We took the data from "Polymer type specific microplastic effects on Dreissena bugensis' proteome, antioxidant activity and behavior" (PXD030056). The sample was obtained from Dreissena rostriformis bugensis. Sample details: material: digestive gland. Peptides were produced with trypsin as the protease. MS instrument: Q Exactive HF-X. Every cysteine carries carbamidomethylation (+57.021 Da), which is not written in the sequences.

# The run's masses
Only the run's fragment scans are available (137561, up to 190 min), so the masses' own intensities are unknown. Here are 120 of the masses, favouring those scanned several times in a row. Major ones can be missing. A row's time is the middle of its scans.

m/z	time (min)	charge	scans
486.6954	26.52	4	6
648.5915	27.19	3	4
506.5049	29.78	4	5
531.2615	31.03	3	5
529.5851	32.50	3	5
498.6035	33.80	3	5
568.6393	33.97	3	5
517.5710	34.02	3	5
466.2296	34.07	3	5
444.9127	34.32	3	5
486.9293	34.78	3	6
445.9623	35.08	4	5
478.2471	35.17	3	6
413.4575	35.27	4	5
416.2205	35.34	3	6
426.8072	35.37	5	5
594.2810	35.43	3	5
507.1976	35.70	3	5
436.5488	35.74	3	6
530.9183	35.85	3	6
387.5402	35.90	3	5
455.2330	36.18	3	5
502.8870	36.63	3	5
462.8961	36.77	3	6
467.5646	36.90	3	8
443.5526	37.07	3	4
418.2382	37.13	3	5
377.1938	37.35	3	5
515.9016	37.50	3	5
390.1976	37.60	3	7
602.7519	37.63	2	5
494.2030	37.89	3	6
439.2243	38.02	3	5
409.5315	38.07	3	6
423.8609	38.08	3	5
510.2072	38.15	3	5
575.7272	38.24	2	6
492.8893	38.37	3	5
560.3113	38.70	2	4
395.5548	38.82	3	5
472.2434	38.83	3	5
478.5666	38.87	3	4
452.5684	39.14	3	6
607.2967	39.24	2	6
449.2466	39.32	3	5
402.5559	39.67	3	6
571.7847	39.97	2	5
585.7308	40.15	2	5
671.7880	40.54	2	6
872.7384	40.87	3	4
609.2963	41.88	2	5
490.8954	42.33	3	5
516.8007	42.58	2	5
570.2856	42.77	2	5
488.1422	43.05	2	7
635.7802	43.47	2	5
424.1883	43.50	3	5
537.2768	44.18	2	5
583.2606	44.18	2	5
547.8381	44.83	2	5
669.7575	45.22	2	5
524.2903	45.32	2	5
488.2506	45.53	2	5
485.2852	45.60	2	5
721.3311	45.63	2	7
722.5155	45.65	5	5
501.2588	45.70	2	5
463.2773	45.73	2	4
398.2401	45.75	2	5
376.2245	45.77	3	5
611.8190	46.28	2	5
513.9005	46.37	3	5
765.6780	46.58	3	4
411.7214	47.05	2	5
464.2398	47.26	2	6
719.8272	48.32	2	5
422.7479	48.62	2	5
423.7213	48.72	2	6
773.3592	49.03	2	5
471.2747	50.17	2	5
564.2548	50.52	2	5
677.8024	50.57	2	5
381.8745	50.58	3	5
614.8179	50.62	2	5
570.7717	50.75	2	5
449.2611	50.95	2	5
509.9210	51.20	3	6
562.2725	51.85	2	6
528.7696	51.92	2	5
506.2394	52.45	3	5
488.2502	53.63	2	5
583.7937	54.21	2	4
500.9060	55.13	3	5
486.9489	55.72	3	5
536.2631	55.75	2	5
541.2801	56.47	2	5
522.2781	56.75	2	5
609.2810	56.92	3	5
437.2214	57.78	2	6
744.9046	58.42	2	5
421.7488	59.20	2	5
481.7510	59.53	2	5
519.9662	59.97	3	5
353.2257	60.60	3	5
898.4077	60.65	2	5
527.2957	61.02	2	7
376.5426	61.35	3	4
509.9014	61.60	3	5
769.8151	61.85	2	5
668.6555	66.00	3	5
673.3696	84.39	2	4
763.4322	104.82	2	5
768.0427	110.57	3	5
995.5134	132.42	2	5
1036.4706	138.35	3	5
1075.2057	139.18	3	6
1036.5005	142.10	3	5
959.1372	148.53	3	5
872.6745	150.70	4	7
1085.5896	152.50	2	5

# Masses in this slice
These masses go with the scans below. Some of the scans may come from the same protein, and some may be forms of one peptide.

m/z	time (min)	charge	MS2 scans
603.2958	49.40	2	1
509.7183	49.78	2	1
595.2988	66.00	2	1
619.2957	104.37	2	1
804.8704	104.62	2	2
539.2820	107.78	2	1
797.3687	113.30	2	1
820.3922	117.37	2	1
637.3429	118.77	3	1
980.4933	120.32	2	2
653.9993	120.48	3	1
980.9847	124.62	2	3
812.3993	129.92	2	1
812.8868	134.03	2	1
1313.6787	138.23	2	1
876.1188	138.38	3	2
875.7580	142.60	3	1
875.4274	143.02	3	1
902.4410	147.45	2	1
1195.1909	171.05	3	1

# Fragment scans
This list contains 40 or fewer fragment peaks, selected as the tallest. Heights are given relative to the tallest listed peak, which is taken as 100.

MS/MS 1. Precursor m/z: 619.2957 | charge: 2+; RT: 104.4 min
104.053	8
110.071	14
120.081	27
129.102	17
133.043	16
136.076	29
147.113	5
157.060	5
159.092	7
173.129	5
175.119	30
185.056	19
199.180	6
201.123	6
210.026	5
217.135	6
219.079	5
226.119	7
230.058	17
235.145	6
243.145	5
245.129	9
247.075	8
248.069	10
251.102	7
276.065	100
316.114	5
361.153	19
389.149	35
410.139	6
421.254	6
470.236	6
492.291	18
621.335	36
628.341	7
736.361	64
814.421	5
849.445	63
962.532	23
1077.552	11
Peptide candidates:
* CDIIDEAFVR (prob. 99%)
Assigned peaks:
104.053	8	?
110.071	14	?
120.081	27	imm. F
129.102	17	?
133.043	16	a1
136.076	29	?
147.113	5	?
157.060	5	?
159.092	7	?
173.129	5	?
175.119	30	y1
185.056	19	?
199.180	6	?
201.123	6	?
210.026	5	?
217.135	6	?
219.079	5	?
226.119	7	?
230.058	17	?
235.145	6	?
243.145	5	?
245.129	9	?
247.075	8	?
248.069	10	a2
251.102	7	?
276.065	100	b2
316.114	5	int. DEA
361.153	19	a3
389.149	35	b3
410.139	6	?
421.254	6	y3
470.236	6	?
492.291	18	y4
621.335	36	y5
628.341	7	?
736.361	64	y6
814.421	5	?
849.445	63	y7
962.532	23	y8
1077.552	11	y9

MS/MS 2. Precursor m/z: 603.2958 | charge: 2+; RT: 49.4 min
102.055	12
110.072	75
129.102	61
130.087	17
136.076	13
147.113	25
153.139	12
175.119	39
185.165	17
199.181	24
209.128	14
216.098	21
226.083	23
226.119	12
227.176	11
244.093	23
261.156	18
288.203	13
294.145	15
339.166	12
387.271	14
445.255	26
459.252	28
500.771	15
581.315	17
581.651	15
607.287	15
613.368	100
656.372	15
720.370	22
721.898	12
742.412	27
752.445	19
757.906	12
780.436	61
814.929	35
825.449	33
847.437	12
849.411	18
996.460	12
Peptide candidates:
* ENLELM[+15.9949]AQNK (prob. 99%)
Assigned peaks:
102.055	12	a1
110.072	75	?
129.102	61	y1-H2O
130.087	17	y1-NH3
136.076	13	?
147.113	25	y1
153.139	12	?
175.119	39	?
185.165	17	?
199.181	24	?
209.128	14	?
216.098	21	a2
226.083	23	b2-H2O
226.119	12	?
227.176	11	?
244.093	23	b2
261.156	18	y2
288.203	13	?
294.145	15	?
339.166	12	b3-H2O
387.271	14	?
445.255	26	?
459.252	28	?
500.771	15	?
581.315	17	?
581.651	15	?
607.287	15	y5
613.368	100	?
656.372	15	y6-CH4SO
720.370	22	y6
721.898	12	?
742.412	27	?
752.445	19	?
757.906	12	?
780.436	61	?
814.929	35	?
825.449	33	?
847.437	12	?
849.411	18	y7
996.460	12	?
Probably co-isolated: INGRPIEHM[+15.9949]EPEVLR (3+), giving 175.12 -> y1; 288.20 -> y2; 387.27 -> y3; 613.37 -> y5; 742.41 -> y6; 780.44 -> b7

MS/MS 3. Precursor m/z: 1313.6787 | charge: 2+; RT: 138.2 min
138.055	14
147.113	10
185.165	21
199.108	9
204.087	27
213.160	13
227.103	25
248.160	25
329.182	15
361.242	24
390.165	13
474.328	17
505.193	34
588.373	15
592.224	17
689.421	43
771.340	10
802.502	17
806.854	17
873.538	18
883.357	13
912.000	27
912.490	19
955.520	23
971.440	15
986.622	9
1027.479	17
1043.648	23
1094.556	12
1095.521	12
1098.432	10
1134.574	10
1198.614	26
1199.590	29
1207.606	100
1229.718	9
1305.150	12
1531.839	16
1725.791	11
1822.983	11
Peptide candidates:
* VIPEYDSPGHSQSWGLAITNLLTK (prob. 99%)
Assigned peaks:
138.055	14	?
147.113	10	y1
185.165	21	a2
199.108	9	int. PE-CO
204.087	27	?
213.160	13	b2
227.103	25	int. PE
248.160	25	y2
329.182	15	int. ITN
361.242	24	y3
390.165	13	int. PEY
474.328	17	y4
505.193	34	int. PEYD
588.373	15	y5
592.224	17	int. PEYDS
689.421	43	y6
771.340	10	?
802.502	17	y7
806.854	17	?
873.538	18	y8
883.357	13	?
912.000	27	y17++
912.490	19	?
955.520	23	y18++
971.440	15	?
986.622	9	y9
1027.479	17	?
1043.648	23	y10
1094.556	12	y20++
1095.521	12	b10
1098.432	10	?
1134.574	10	?
1198.614	26	y22-H2O++
1199.590	29	?
1207.606	100	y22++
1229.718	9	y11
1305.150	12	precursor-NH3++
1531.839	16	y14
1725.791	11	?
1822.983	11	y17

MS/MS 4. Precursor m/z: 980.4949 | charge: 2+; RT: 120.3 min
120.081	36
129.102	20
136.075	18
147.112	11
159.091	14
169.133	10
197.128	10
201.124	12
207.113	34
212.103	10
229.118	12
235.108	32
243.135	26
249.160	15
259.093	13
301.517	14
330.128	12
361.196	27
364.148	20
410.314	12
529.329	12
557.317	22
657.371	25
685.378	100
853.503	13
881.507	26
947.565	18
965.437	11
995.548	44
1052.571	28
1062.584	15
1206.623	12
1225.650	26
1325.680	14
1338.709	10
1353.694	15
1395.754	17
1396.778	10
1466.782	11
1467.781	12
Peptide candidates:
* RGFPVQPVNGPGFCSVEL (prob. 90%)
Assigned peaks:
120.081	36	imm. F
129.102	20	?
136.075	18	?
147.112	11	?
159.091	14	?
169.133	10	int. PV-CO
197.128	10	int. PV
201.124	12	int. VE-CO
207.113	34	?
212.103	10	int. GPG
229.118	12	int. VE
235.108	32	?
243.135	26	y2-H2O
249.160	15	?
259.093	13	?
301.517	14	?
330.128	12	?
361.196	27	b3
364.148	20	?
410.314	12	?
529.329	12	?
557.317	22	b5
657.371	25	?
685.378	100	b6
853.503	13	a8
881.507	26	b8
947.565	18	?
965.437	11	y9
995.548	44	b9
1052.571	28	b10
1062.584	15	?
1206.623	12	b12
1225.650	26	?
1325.680	14	?
1338.709	10	?
1353.694	15	b13
1395.754	17	?
1396.778	10	?
1466.782	11	?
1467.781	12	?

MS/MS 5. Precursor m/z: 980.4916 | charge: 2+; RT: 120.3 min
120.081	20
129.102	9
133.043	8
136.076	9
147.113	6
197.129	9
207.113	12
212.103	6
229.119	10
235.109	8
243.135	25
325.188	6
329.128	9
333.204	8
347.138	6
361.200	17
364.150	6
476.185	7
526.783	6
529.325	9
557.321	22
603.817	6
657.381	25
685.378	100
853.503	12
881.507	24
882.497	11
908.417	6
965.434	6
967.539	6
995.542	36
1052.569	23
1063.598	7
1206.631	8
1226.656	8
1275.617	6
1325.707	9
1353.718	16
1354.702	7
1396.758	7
Same precursor as scan 4 and at about the same time. The peaks in common include scan 4's b5, b6, b8, b9, b10, b12, b13 and y9.
Peptide candidates:
* RGFPVQPVNGPGFCSVEL (prob. 90%)
Assigned peaks:
120.081	20	imm. F
129.102	9	?
133.043	8	imm. C(cam)
136.076	9	?
147.113	6	?
197.129	9	int. PV
207.113	12	?
212.103	6	int. GPG
229.119	10	int. VE
235.109	8	?
243.135	25	y2-H2O
325.188	6	int. PVQ
329.128	9	int. CSV-H2O
333.204	8	a3
347.138	6	int. CSV
361.200	17	b3
364.150	6	?
476.185	7	?
526.783	6	b10++
529.325	9	a5
557.321	22	b5
603.817	6	b12++
657.381	25	a6
685.378	100	b6
853.503	12	a8
881.507	24	b8
882.497	11	?
908.417	6	y8
965.434	6	y9
967.539	6	?
995.542	36	b9
1052.569	23	b10
1063.598	7	?
1206.631	8	b12
1226.656	8	?
1275.617	6	y12
1325.707	9	a13
1353.718	16	b13
1354.702	7	?
1396.758	7	?

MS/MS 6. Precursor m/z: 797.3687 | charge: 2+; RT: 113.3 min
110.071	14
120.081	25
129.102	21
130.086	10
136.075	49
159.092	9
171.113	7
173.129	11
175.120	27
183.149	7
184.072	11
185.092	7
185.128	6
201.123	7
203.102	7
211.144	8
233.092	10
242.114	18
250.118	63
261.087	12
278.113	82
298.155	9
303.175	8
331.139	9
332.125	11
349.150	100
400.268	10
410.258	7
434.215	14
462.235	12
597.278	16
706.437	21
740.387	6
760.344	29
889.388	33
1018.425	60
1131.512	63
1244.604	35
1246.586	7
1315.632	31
Peptide candidates:
* NYALLEEYYMQR with an M+1 precursor (prob. 90%)
Assigned peaks:
110.071	14	?
120.081	25	?
129.102	21	?
130.086	10	?
136.075	49	imm. Y
159.092	9	?
171.113	7	?
173.129	11	?
175.120	27	y1
183.149	7	?
184.072	11	?
185.092	7	?
185.128	6	int. AL
201.123	7	?
203.102	7	?
211.144	8	?
233.092	10	?
242.114	18	?
250.118	63	a2
261.087	12	b2-NH3
278.113	82	b2
298.155	9	?
303.175	8	y2
331.139	9	b3-H2O
332.125	11	b3-NH3
349.150	100	b3
400.268	10	?
410.258	7	?
434.215	14	y3
462.235	12	b4
597.278	16	y4
706.437	21	?
740.387	6	?
760.344	29	y5
889.388	33	y6
1018.425	60	y7
1131.512	63	y8
1244.604	35	y9
1246.586	7	?
1315.632	31	y10

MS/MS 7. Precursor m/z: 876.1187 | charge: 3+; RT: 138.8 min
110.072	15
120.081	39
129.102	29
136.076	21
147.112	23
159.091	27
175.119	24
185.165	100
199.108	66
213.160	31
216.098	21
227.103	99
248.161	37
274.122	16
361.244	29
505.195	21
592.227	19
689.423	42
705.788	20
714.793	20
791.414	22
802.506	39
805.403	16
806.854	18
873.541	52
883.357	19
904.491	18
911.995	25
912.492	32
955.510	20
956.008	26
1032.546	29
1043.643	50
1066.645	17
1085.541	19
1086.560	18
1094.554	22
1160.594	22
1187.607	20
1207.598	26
Same neutral mass as scan 3, at another charge. Shared peaks include that scan's y6, y7, y8, y10, y17++, y18++, y20++ and y22++.
Peptide candidates:
* VIPEYDSPGHSQSWGLAITNLLTK (prob. 90%)
Assigned peaks:
110.072	15	imm. H
120.081	39	?
129.102	29	y1-H2O
136.076	21	imm. Y
147.112	23	y1
159.091	27	imm. W
175.119	24	?
185.165	100	a2
199.108	66	int. PE-CO
213.160	31	b2
216.098	21	int. SQ
227.103	99	int. PE
248.161	37	y2
274.122	16	?
361.244	29	y3
505.195	21	int. PEYD
592.227	19	int. PEYDS
689.423	42	y6
705.788	20	?
714.793	20	?
791.414	22	?
802.506	39	y7
805.403	16	y22+++
806.854	18	?
873.541	52	y8
883.357	19	?
904.491	18	?
911.995	25	y17++
912.492	32	y17++ isotope
955.510	20	y18++
956.008	26	y18++ isotope
1032.546	29	?
1043.643	50	y10
1066.645	17	?
1085.541	19	y20-H2O++
1086.560	18	?
1094.554	22	y20++
1160.594	22	?
1187.607	20	?
1207.598	26	y22++

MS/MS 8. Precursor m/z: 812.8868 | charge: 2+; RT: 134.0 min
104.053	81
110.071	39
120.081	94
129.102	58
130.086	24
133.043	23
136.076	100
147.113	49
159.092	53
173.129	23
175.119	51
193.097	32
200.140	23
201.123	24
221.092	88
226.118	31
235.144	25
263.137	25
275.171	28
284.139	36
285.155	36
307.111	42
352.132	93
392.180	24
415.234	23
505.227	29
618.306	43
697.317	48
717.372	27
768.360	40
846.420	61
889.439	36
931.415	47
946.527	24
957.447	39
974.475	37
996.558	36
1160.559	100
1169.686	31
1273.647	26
Peptide candidates:
* GYMIWQEVIDN[+0.9840]GAK (prob. 98%)
Assigned peaks:
104.053	81	imm. M
110.071	39	?
120.081	94	?
129.102	58	y1-H2O
130.086	24	y1-NH3
133.043	23	?
136.076	100	imm. Y
147.113	49	y1
159.092	53	imm. W
173.129	23	?
175.119	51	?
193.097	32	a2
200.140	23	y2-H2O
201.123	24	y2-NH3
221.092	88	b2
226.118	31	?
235.144	25	?
263.137	25	?
275.171	28	y3
284.139	36	?
285.155	36	?
307.111	42	?
352.132	93	b3
392.180	24	?
415.234	23	?
505.227	29	y5
618.306	43	y6
697.317	48	?
717.372	27	y7
768.360	40	?
846.420	61	y8
889.439	36	?
931.415	47	?
946.527	24	?
957.447	39	y9-NH3
974.475	37	y9
996.558	36	?
1160.559	100	y10
1169.686	31	?
1273.647	26	y11

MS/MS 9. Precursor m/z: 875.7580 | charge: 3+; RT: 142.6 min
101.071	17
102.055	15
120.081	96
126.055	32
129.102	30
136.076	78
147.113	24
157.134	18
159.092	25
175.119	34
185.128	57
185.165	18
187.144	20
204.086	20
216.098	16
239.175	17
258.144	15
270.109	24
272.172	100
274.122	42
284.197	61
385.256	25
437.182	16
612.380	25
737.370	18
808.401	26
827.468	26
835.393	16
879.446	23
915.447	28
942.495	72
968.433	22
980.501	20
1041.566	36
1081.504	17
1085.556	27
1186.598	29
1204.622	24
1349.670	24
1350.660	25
Peptide candidates:
* ALVIGGETCM[+15.9949]WGEYVDNTNLIPR with an M+1 precursor (prob. 85%)
* ALVIGGETCMW[+15.9949]GEYVDNTNLIPR with an M+1 precursor (prob. 5%)
Assigned peaks, assuming the first:
101.071	17	?
102.055	15	imm. E
120.081	96	?
126.055	32	?
129.102	30	?
136.076	78	imm. Y
147.113	24	?
157.134	18	a2
159.092	25	imm. W
175.119	34	y1
185.128	57	b2
185.165	18	?
187.144	20	?
204.086	20	?
216.098	16	int. NT
239.175	17	?
258.144	15	?
270.109	24	?
272.172	100	y2
274.122	42	?
284.197	61	b3
385.256	25	y3
437.182	16	?
612.380	25	y5
737.370	18	?
808.401	26	?
827.468	26	y7
835.393	16	?
879.446	23	?
915.447	28	?
942.495	72	y8
968.433	22	?
980.501	20	?
1041.566	36	y9
1081.504	17	?
1085.556	27	?
1186.598	29	y10-H2O
1204.622	24	y10
1349.670	24	?
1350.660	25	?

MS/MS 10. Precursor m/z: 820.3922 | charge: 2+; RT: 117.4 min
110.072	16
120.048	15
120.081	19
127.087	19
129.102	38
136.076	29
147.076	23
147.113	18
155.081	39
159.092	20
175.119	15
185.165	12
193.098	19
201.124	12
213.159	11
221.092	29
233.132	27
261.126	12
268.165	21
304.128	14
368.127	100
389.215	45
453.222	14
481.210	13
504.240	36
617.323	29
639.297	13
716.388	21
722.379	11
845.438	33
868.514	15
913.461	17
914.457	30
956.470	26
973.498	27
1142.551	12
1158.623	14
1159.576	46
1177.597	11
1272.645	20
Peptide candidates:
* GYM[+15.9949]IWQEVIDNGAK (prob. 99%)
Assigned peaks:
110.072	16	?
120.048	15	?
120.081	19	?
127.087	19	?
129.102	38	y1-H2O
136.076	29	imm. Y
147.076	23	?
147.113	18	y1
155.081	39	?
159.092	20	imm. W
175.119	15	?
185.165	12	int. VI-CO
193.098	19	a2
201.124	12	y2-NH3
213.159	11	int. VI
221.092	29	b2
233.132	27	int. M[+15.9949]I-CO
261.126	12	int. M[+15.9949]I
268.165	21	?
304.128	14	b3-CH4SO
368.127	100	b3
389.215	45	y4
453.222	14	?
481.210	13	b4
504.240	36	y5
617.323	29	y6
639.297	13	?
716.388	21	y7
722.379	11	?
845.438	33	y8
868.514	15	?
913.461	17	?
914.457	30	?
956.470	26	y9-NH3
973.498	27	y9
1142.551	12	y10-NH3
1158.623	14	?
1159.576	46	y10
1177.597	11	?
1272.645	20	y11

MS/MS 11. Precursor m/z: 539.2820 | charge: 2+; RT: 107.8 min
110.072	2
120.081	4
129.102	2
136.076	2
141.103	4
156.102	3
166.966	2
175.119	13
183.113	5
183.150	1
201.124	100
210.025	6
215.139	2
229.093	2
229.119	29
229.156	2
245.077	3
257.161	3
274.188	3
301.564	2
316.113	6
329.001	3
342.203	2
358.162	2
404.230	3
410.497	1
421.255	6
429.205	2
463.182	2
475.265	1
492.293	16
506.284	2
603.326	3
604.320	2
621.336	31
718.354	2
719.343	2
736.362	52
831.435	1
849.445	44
Compared with scan 1, this peptide measures about 160.03 Da lighter. The peaks in common include scan 1's y1, y3, y4, y5, y6 and y7. Shifted by that mass: scan 1's b3 to 229.12 (b2 here).
Peptide candidates:
* DIIDEAFVR (prob. 99%)
Assigned peaks:
110.072	2	?
120.081	4	imm. F
129.102	2	?
136.076	2	?
141.103	4	?
156.102	3	?
166.966	2	?
175.119	13	y1
183.113	5	?
183.150	1	?
201.124	100	a2
210.025	6	?
215.139	2	?
229.093	2	?
229.119	29	b2
229.156	2	?
245.077	3	int. DE
257.161	3	y2-NH3
274.188	3	y2
301.564	2	?
316.113	6	int. DEA
329.001	3	?
342.203	2	b3
358.162	2	int. IDE
404.230	3	y3-NH3
410.497	1	?
421.255	6	y3
429.205	2	?
463.182	2	int. DEAF
475.265	1	y4-NH3
492.293	16	y4
506.284	2	?
603.326	3	y5-H2O
604.320	2	?
621.336	31	y5
718.354	2	y6-H2O
719.343	2	y6-NH3
736.362	52	y6
831.435	1	y7-H2O
849.445	44	y7

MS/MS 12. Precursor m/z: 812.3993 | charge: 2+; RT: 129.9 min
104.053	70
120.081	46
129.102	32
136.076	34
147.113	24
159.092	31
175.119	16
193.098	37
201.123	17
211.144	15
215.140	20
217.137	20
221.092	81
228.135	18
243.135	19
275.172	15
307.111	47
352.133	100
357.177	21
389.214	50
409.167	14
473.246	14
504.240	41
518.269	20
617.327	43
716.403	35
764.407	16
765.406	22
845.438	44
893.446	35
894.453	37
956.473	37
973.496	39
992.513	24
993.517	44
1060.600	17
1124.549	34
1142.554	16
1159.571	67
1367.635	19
Relative to scan 8, this peptide measures about 0.97 Da lighter. Shared peaks include scan 8's b2, b3, y1 and y3. Shifted by that mass: that scan's y5 to 504.24, y6 to 617.33, y8 to 845.44, y9 to 973.50, y10 to 1159.57.
Peptide candidates:
* GYMIWQEVIDNGAK (prob. 99%)
Assigned peaks:
104.053	70	imm. M
120.081	46	?
129.102	32	y1-H2O
136.076	34	imm. Y
147.113	24	y1
159.092	31	imm. W
175.119	16	?
193.098	37	a2
201.123	17	y2-NH3
211.144	15	?
215.140	20	?
217.137	20	?
221.092	81	b2
228.135	18	?
243.135	19	?
275.172	15	y3
307.111	47	?
352.133	100	b3
357.177	21	int. QEV
389.214	50	y4
409.167	14	?
473.246	14	?
504.240	41	y5
518.269	20	?
617.327	43	y6
716.403	35	?
764.407	16	?
765.406	22	?
845.438	44	y8
893.446	35	?
894.453	37	?
956.473	37	y9-NH3
973.496	39	y9
992.513	24	?
993.517	44	?
1060.600	17	?
1124.549	34	?
1142.554	16	y10-NH3
1159.571	67	y10
1367.635	19	?

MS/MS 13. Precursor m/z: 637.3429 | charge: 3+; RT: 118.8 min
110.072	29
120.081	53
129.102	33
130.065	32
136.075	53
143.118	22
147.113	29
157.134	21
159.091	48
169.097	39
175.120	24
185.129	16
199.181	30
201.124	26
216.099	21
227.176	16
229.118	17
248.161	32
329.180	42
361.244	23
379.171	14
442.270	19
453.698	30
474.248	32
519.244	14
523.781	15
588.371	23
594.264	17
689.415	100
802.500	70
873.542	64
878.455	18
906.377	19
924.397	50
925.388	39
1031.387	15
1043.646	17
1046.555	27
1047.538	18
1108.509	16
Compared with scan 7, the neutral mass is about 716.33 Da lighter. Shared peaks include that scan's y1, y2, y3, y6, y7, y8 and y10.
Peptide candidates:
* SPGHSQSWGLAITNLLTK (prob. 99%)
Assigned peaks:
110.072	29	imm. H
120.081	53	?
129.102	33	y1-H2O
130.065	32	?
136.075	53	?
143.118	22	?
147.113	29	y1
157.134	21	int. LA-CO
159.091	48	imm. W
169.097	39	?
175.120	24	?
185.129	16	int. LA
199.181	30	int. LL-CO
201.124	26	?
216.099	21	int. SQ
227.176	16	int. LL
229.118	17	?
248.161	32	y2
329.180	42	int. ITN
361.244	23	y3
379.171	14	b4
442.270	19	?
453.698	30	b9-H2O++
474.248	32	?
519.244	14	b10++
523.781	15	?
588.371	23	y5
594.264	17	b6
689.415	100	y6
802.500	70	y7
873.542	64	y8
878.455	18	?
906.377	19	?
924.397	50	b9
925.388	39	?
1031.387	15	?
1043.646	17	y10
1046.555	27	?
1047.538	18	?
1108.509	16	b11

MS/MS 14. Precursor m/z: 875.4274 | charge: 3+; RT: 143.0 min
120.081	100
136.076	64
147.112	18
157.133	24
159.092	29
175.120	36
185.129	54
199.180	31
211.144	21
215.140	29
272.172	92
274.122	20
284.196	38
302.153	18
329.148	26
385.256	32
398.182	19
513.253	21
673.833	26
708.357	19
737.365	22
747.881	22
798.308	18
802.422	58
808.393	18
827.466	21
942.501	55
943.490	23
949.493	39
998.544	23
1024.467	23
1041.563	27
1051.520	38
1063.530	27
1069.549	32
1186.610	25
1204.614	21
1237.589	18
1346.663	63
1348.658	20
Peptide candidates:
* ALVIGGETCM[+15.9949]WGEYVDNTNLIPR (prob. 90%)
Assigned peaks:
120.081	100	?
136.076	64	imm. Y
147.112	18	?
157.133	24	a2
159.092	29	imm. W
175.120	36	y1
185.129	54	b2
199.180	31	?
211.144	21	?
215.140	29	?
272.172	92	y2
274.122	20	?
284.196	38	b3
302.153	18	?
329.148	26	?
385.256	32	y3
398.182	19	?
513.253	21	?
673.833	26	?
708.357	19	?
737.365	22	?
747.881	22	?
798.308	18	?
802.422	58	?
808.393	18	?
827.466	21	y7
942.501	55	y8
943.490	23	?
949.493	39	?
998.544	23	?
1024.467	23	?
1041.563	27	y9
1051.520	38	?
1063.530	27	?
1069.549	32	?
1186.610	25	y10-H2O
1204.614	21	?
1237.589	18	?
1346.663	63	?
1348.658	20	?

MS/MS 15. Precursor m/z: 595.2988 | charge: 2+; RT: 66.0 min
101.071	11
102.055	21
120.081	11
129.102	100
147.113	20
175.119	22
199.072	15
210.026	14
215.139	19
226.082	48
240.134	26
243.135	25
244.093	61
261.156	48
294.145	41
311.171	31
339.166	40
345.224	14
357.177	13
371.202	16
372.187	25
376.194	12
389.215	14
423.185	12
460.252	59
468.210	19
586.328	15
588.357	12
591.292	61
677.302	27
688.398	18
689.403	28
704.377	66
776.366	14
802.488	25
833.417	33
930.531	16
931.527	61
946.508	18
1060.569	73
Against scan 2, this peptide measures about 15.99 Da lighter. Recurring here: scan 2's b2, y1 and y2. Shifted by that mass: that scan's y5 to 591.29, y6 to 704.38, y7 to 833.42.
Peptide candidates:
* ENLELMAQNK (prob. 99%)
Assigned peaks:
101.071	11	imm. Q
102.055	21	a1
120.081	11	?
129.102	100	y1-H2O
147.113	20	y1
175.119	22	?
199.072	15	?
210.026	14	?
215.139	19	int. LE-CO
226.082	48	b2-H2O
240.134	26	?
243.135	25	int. LE
244.093	61	b2
261.156	48	y2
294.145	41	?
311.171	31	?
339.166	40	b3-H2O
345.224	14	?
357.177	13	b3
371.202	16	y3-H2O
372.187	25	y3-NH3
376.194	12	?
389.215	14	y3
423.185	12	?
460.252	59	y4
468.210	19	b4-H2O
586.328	15	?
588.357	12	?
591.292	61	y5
677.302	27	?
688.398	18	?
689.403	28	?
704.377	66	y6
776.366	14	?
802.488	25	?
833.417	33	y7
930.531	16	?
931.527	61	?
946.508	18	y8
1060.569	73	?

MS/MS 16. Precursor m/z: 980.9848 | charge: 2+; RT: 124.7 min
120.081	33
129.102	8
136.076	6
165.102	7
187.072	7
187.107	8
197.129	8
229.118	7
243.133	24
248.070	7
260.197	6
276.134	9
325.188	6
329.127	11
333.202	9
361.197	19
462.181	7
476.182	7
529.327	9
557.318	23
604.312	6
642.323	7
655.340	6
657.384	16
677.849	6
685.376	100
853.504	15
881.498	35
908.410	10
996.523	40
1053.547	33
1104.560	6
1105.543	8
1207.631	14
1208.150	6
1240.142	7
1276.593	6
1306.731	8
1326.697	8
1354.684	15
Against scan 4, this peptide measures about 0.98 Da heavier. Recurring here: scan 4's b3, b5, b6 and b8. Moved by the same mass: that scan's b9 to 996.52, b10 to 1053.55, b13 to 1354.68.
Peptide candidates:
* RGFPVQPVN[+0.9840]GPGFCSVEL (prob. 90%)
Assigned peaks:
120.081	33	imm. F
129.102	8	?
136.076	6	?
165.102	7	?
187.072	7	?
187.107	8	int. SV
197.129	8	int. PV
229.118	7	int. VE
243.133	24	y2-H2O
248.070	7	int. CS
260.197	6	?
276.134	9	?
325.188	6	int. PVQ
329.127	11	?
333.202	9	a3
361.197	19	b3
462.181	7	int. PGFC
476.182	7	int. CSVE
529.327	9	a5
557.318	23	b5
604.312	6	b12++
642.323	7	?
655.340	6	?
657.384	16	a6
677.849	6	b13++
685.376	100	b6
853.504	15	a8
881.498	35	b8
908.410	10	y8
996.523	40	b9
1053.547	33	b10
1104.560	6	?
1105.543	8	?
1207.631	14	b12
1208.150	6	?
1240.142	7	?
1276.593	6	y12
1306.731	8	?
1326.697	8	a13
1354.684	15	b13

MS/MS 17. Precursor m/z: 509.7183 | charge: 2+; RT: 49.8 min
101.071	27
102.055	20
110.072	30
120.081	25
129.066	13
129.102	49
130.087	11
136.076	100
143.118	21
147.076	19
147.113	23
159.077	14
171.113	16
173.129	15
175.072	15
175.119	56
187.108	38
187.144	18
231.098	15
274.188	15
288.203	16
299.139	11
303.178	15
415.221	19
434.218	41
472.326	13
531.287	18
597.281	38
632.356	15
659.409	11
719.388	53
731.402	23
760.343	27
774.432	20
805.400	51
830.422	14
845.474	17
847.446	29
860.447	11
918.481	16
Peptide candidates:
* EEYYMQR (prob. 99%)
Assigned peaks:
101.071	27	imm. Q
102.055	20	a1
110.072	30	?
120.081	25	?
129.066	13	?
129.102	49	?
130.087	11	?
136.076	100	imm. Y
143.118	21	?
147.076	19	?
147.113	23	?
159.077	14	?
171.113	16	?
173.129	15	?
175.072	15	?
175.119	56	y1
187.108	38	?
187.144	18	?
231.098	15	a2
274.188	15	?
288.203	16	?
299.139	11	?
303.178	15	y2
415.221	19	?
434.218	41	y3
472.326	13	?
531.287	18	?
597.281	38	y4
632.356	15	?
659.409	11	?
719.388	53	?
731.402	23	?
760.343	27	y5
774.432	20	?
805.400	51	?
830.422	14	?
845.474	17	?
847.446	29	?
860.447	11	?
918.481	16	?

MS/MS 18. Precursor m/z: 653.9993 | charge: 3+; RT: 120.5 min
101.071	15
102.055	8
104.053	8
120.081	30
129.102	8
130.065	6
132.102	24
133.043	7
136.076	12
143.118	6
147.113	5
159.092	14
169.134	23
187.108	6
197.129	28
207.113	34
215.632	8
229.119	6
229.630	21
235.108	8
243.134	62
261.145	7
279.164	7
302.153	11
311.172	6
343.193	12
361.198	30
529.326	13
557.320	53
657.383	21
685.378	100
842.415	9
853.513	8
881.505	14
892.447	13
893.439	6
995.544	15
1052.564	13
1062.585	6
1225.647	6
The same neutral mass as scan 4, in a different charge state and at about the same time. Shared peaks include that scan's b3, b5, b6, b8, b9 and b10.
Peptide candidates:
* RGFPVQPVNGPGFCSVEL (prob. 99%)
Assigned peaks:
101.071	15	imm. Q
102.055	8	imm. E
104.053	8	?
120.081	30	imm. F
129.102	8	?
130.065	6	?
132.102	24	y1
133.043	7	imm. C(cam)
136.076	12	?
143.118	6	?
147.113	5	?
159.092	14	?
169.134	23	int. PV-CO
187.108	6	int. SV
197.129	28	int. PV
207.113	34	?
215.632	8	?
229.119	6	int. VE
229.630	21	b4++
235.108	8	?
243.134	62	y2-H2O
261.145	7	y2
279.164	7	b5++
302.153	11	int. GFP
311.172	6	int. PVN
343.193	12	b6++
361.198	30	b3
529.326	13	a5
557.320	53	b5
657.383	21	a6
685.378	100	b6
842.415	9	?
853.513	8	?
881.505	14	b8
892.447	13	?
893.439	6	?
995.544	15	b9
1052.564	13	b10
1062.585	6	?
1225.647	6	?

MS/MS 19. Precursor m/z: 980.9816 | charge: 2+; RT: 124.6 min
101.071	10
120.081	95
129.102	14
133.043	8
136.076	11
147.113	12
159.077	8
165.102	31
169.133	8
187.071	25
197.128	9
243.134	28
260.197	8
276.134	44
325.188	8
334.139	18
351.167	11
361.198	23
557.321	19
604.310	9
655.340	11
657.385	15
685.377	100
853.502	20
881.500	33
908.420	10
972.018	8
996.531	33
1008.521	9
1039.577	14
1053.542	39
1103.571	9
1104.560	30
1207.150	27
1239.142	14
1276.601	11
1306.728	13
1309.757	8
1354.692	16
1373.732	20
Same precursor as scan 16 and at about the same time. Shared peaks include scan 16's b6, b8, b9, b10, b12++, b13, y8 and y12.
Peptide candidates:
* RGFPVQPVN[+0.9840]GPGFCSVEL (prob. 90%)
Assigned peaks:
101.071	10	imm. Q
120.081	95	imm. F
129.102	14	?
133.043	8	imm. C(cam)
136.076	11	?
147.113	12	?
159.077	8	?
165.102	31	?
169.133	8	int. PV-CO
187.071	25	?
197.128	9	int. PV
243.134	28	y2-H2O
260.197	8	?
276.134	44	?
325.188	8	int. PVQ
334.139	18	?
351.167	11	?
361.198	23	b3
557.321	19	b5
604.310	9	b12++
655.340	11	?
657.385	15	a6
685.377	100	b6
853.502	20	a8
881.500	33	b8
908.420	10	y8
972.018	8	?
996.531	33	b9
1008.521	9	?
1039.577	14	?
1053.542	39	b10
1103.571	9	?
1104.560	30	?
1207.150	27	?
1239.142	14	?
1276.601	11	y12
1306.728	13	?
1309.757	8	?
1354.692	16	b13
1373.732	20	?

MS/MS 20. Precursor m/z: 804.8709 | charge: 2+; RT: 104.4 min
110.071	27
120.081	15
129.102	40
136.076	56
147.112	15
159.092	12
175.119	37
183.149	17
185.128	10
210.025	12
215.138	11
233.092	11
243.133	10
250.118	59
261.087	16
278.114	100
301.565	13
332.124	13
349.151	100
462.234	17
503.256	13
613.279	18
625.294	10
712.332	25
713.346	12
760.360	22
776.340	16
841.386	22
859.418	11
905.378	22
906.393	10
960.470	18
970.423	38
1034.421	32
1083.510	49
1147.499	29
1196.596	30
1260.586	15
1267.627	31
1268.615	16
Peptide candidates:
* NYALLEEYYM[+15.9949]QR (prob. 99%)
Assigned peaks:
110.071	27	?
120.081	15	?
129.102	40	?
136.076	56	imm. Y
147.112	15	?
159.092	12	?
175.119	37	y1
183.149	17	?
185.128	10	int. AL
210.025	12	?
215.138	11	int. LE-CO
233.092	11	?
243.133	10	int. LE
250.118	59	a2
261.087	16	b2-NH3
278.114	100	b2
301.565	13	?
332.124	13	b3-NH3
349.151	100	b3
462.234	17	b4
503.256	13	?
613.279	18	y4
625.294	10	?
712.332	25	?
713.346	12	?
760.360	22	?
776.340	16	y5
841.386	22	y6-CH4SO
859.418	11	?
905.378	22	y6
906.393	10	?
960.470	18	?
970.423	38	y7-CH4SO
1034.421	32	y7
1083.510	49	y8-CH4SO
1147.499	29	y8
1196.596	30	y9-CH4SO
1260.586	15	y9
1267.627	31	y10-CH4SO
1268.615	16	?

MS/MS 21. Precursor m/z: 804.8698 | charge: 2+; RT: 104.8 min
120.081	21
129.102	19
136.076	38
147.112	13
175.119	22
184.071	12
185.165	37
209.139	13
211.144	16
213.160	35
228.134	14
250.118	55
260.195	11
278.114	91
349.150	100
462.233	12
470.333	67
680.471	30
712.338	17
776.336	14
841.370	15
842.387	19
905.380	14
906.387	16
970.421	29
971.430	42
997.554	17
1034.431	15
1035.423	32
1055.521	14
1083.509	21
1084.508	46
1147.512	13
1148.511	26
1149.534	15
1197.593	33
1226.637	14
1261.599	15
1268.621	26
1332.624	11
Same precursor as scan 20 and at about the same time. Recurring here: that scan's b2, b3, b4, y1, y5, y6, y7 and y8.
Peptide candidates:
* NYALLEEYYM[+15.9949]QR (prob. 99%)
Assigned peaks:
120.081	21	?
129.102	19	?
136.076	38	imm. Y
147.112	13	?
175.119	22	y1
184.071	12	?
185.165	37	?
209.139	13	?
211.144	16	?
213.160	35	?
228.134	14	?
250.118	55	a2
260.195	11	?
278.114	91	b2
349.150	100	b3
462.233	12	b4
470.333	67	?
680.471	30	?
712.338	17	y5-CH4SO
776.336	14	y5
841.370	15	?
842.387	19	?
905.380	14	y6
906.387	16	?
970.421	29	y7-CH4SO
971.430	42	?
997.554	17	?
1034.431	15	y7
1035.423	32	?
1055.521	14	?
1083.509	21	y8-CH4SO
1084.508	46	?
1147.512	13	y8
1148.511	26	?
1149.534	15	?
1197.593	33	?
1226.637	14	?
1261.599	15	?
1268.621	26	?
1332.624	11	?

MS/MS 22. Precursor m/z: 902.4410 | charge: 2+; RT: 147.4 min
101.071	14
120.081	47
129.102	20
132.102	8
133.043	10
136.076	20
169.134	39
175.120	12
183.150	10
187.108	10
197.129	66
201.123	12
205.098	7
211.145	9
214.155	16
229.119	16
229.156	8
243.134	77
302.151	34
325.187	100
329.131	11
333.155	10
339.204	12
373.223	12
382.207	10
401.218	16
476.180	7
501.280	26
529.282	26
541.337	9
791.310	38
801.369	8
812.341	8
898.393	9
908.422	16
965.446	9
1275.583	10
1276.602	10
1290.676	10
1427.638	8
Relative to scan 5, this peptide measures about 156.10 Da lighter. Shared peaks include scan 5's y8 and y9. Moved by the same mass: that scan's b3 to 205.10 (b2 here), b5 to 401.22 (b4 here), b6 to 529.28 (b5 here).
Peptide candidates:
* GFPVQPVNGPGFCSVEL (prob. 90%)
Assigned peaks:
101.071	14	imm. Q
120.081	47	imm. F
129.102	20	?
132.102	8	y1
133.043	10	imm. C(cam)
136.076	20	?
169.134	39	?
175.120	12	?
183.150	10	?
187.108	10	?
197.129	66	?
201.123	12	?
205.098	7	b2
211.145	9	?
214.155	16	?
229.119	16	?
229.156	8	?
243.134	77	y2-H2O
302.151	34	b3
325.187	100	int. PVQ
329.131	11	?
333.155	10	?
339.204	12	?
373.223	12	a4
382.207	10	?
401.218	16	b4
476.180	7	int. CSVE
501.280	26	a5
529.282	26	b5
541.337	9	?
791.310	38	?
801.369	8	?
812.341	8	?
898.393	9	?
908.422	16	y8
965.446	9	y9
1275.583	10	y12
1276.602	10	?
1290.676	10	?
1427.638	8	b14-NH3

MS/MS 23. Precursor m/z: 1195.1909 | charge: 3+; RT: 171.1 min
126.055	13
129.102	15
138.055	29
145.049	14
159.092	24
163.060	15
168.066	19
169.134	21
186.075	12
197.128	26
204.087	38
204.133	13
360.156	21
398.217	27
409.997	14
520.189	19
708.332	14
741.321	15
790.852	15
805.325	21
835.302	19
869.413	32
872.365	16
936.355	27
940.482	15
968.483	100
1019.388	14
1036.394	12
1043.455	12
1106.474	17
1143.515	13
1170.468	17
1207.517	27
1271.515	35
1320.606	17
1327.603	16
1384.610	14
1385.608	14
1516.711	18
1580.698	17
Peptide candidates:
* FIHLGGDEVPFDCWESNPDITSFMTMMGYGK with an M+2 precursor (prob. 55%)
Assigned peaks:
126.055	13	?
129.102	15	y1-H2O
138.055	29	?
145.049	14	?
159.092	24	imm. W
163.060	15	?
168.066	19	?
169.134	21	?
186.075	12	?
197.128	26	?
204.087	38	?
204.133	13	y2
360.156	21	int. PFD
398.217	27	b3
409.997	14	?
520.189	19	?
708.332	14	?
741.321	15	y13++
790.852	15	?
805.325	21	?
835.302	19	int. PFDCWE
869.413	32	b8
872.365	16	?
936.355	27	?
940.482	15	a9
968.483	100	b9
1019.388	14	?
1036.394	12	?
1043.455	12	?
1106.474	17	?
1143.515	13	?
1170.468	17	?
1207.517	27	?
1271.515	35	?
1320.606	17	?
1327.603	16	?
1384.610	14	?
1385.608	14	?
1516.711	18	?
1580.698	17	?

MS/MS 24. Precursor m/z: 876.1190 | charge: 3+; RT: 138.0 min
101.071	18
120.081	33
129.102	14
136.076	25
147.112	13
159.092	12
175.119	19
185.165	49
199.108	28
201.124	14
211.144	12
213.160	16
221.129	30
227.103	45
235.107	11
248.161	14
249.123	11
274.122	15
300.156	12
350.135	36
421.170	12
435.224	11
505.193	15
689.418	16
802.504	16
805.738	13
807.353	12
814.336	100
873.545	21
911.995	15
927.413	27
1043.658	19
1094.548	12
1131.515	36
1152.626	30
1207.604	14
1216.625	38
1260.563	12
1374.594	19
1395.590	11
Same precursor as scan 7. Recurring here: scan 7's y2, y6, y7, y8, y10, y17++, y20++ and y22++.
Peptide candidates:
* VIPEYDSPGHSQSWGLAITNLLTK (prob. 90%)
Assigned peaks:
101.071	18	imm. Q
120.081	33	?
129.102	14	y1-H2O
136.076	25	imm. Y
147.112	13	y1
159.092	12	imm. W
175.119	19	?
185.165	49	a2
199.108	28	?
201.124	14	?
211.144	12	?
213.160	16	b2
221.129	30	?
227.103	45	?
235.107	11	?
248.161	14	y2
249.123	11	?
274.122	15	?
300.156	12	?
350.135	36	?
421.170	12	?
435.224	11	?
505.193	15	int. PEYD
689.418	16	y6
802.504	16	y7
805.738	13	?
807.353	12	?
814.336	100	?
873.545	21	y8
911.995	15	y17++
927.413	27	?
1043.658	19	y10
1094.548	12	y20++
1131.515	36	?
1152.626	30	?
1207.604	14	y22++
1216.625	38	?
1260.563	12	?
1374.594	19	?
1395.590	11	?

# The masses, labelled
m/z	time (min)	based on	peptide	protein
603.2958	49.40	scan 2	ENLELM[+15.9949]AQNK	Beta-hexosaminidase (A0A9D4DDB0)
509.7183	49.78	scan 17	EEYYMQR	Beta-hexosaminidase (A0A9D4DDB0)
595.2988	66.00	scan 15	ENLELMAQNK	Beta-hexosaminidase (A0A9D4DDB0)
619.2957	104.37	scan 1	CDIIDEAFVR	Beta-hexosaminidase (A0A9D4DDB0)
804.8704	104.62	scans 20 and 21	NYALLEEYYM[+15.9949]QR	Beta-hexosaminidase (A0A9D4DDB0)
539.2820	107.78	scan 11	DIIDEAFVR	Beta-hexosaminidase (A0A9D4DDB0)
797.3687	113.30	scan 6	NYALLEEYYMQR with an M+1 precursor	Beta-hexosaminidase (A0A9D4DDB0)
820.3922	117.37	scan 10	GYM[+15.9949]IWQEVIDNGAK	Beta-hexosaminidase (A0A9D4DDB0)
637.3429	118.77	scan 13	SPGHSQSWGLAITNLLTK	Beta-hexosaminidase (A0A9D4DDB0)
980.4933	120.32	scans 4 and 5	RGFPVQPVNGPGFCSVEL	Beta-hexosaminidase (A0A9D4DDB0)
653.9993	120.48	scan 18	RGFPVQPVNGPGFCSVEL	Beta-hexosaminidase (A0A9D4DDB0)
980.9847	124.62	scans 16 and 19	RGFPVQPVN[+0.9840]GPGFCSVEL	Beta-hexosaminidase (A0A9D4DDB0)
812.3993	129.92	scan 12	GYMIWQEVIDNGAK	Beta-hexosaminidase (A0A9D4DDB0)
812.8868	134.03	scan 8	GYMIWQEVIDN[+0.9840]GAK	Beta-hexosaminidase (A0A9D4DDB0)
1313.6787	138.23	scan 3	VIPEYDSPGHSQSWGLAITNLLTK	Beta-hexosaminidase (A0A9D4DDB0)
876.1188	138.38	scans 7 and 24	VIPEYDSPGHSQSWGLAITNLLTK	Beta-hexosaminidase (A0A9D4DDB0)
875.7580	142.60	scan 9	ALVIGGETCM[+15.9949]WGEYVDNTNLIPR with an M+1 precursor (site uncertain)	Beta-hexosaminidase (A0A9D4DDB0)
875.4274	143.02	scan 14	ALVIGGETCM[+15.9949]WGEYVDNTNLIPR	Beta-hexosaminidase (A0A9D4DDB0)
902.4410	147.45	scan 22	GFPVQPVNGPGFCSVEL	Beta-hexosaminidase (A0A9D4DDB0)
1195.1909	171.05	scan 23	FIHLGGDEVPFDCWESNPDITSFMTMMGYGK with an M+2 precursor (uncertain)	Beta-hexosaminidase (A0A9D4DDB0), if the peptide is right

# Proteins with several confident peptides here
- Scans 1, 2, 3, 4, 5, 6, 7, 8, 9, 10, 11, 12, 13, 14, 15, 16, 17, 18, 19, 20, 21, 22 and 24: 11 peptides of Beta-hexosaminidase (DPMN_048373, A0A9D4DDB0, Dreissena polymorpha). These scans cover residues 74-83, 212-221, 276-299, 370-381, 392-405, 469-491 and 529-546 of its 546 residues. Scan 23 may belong here too.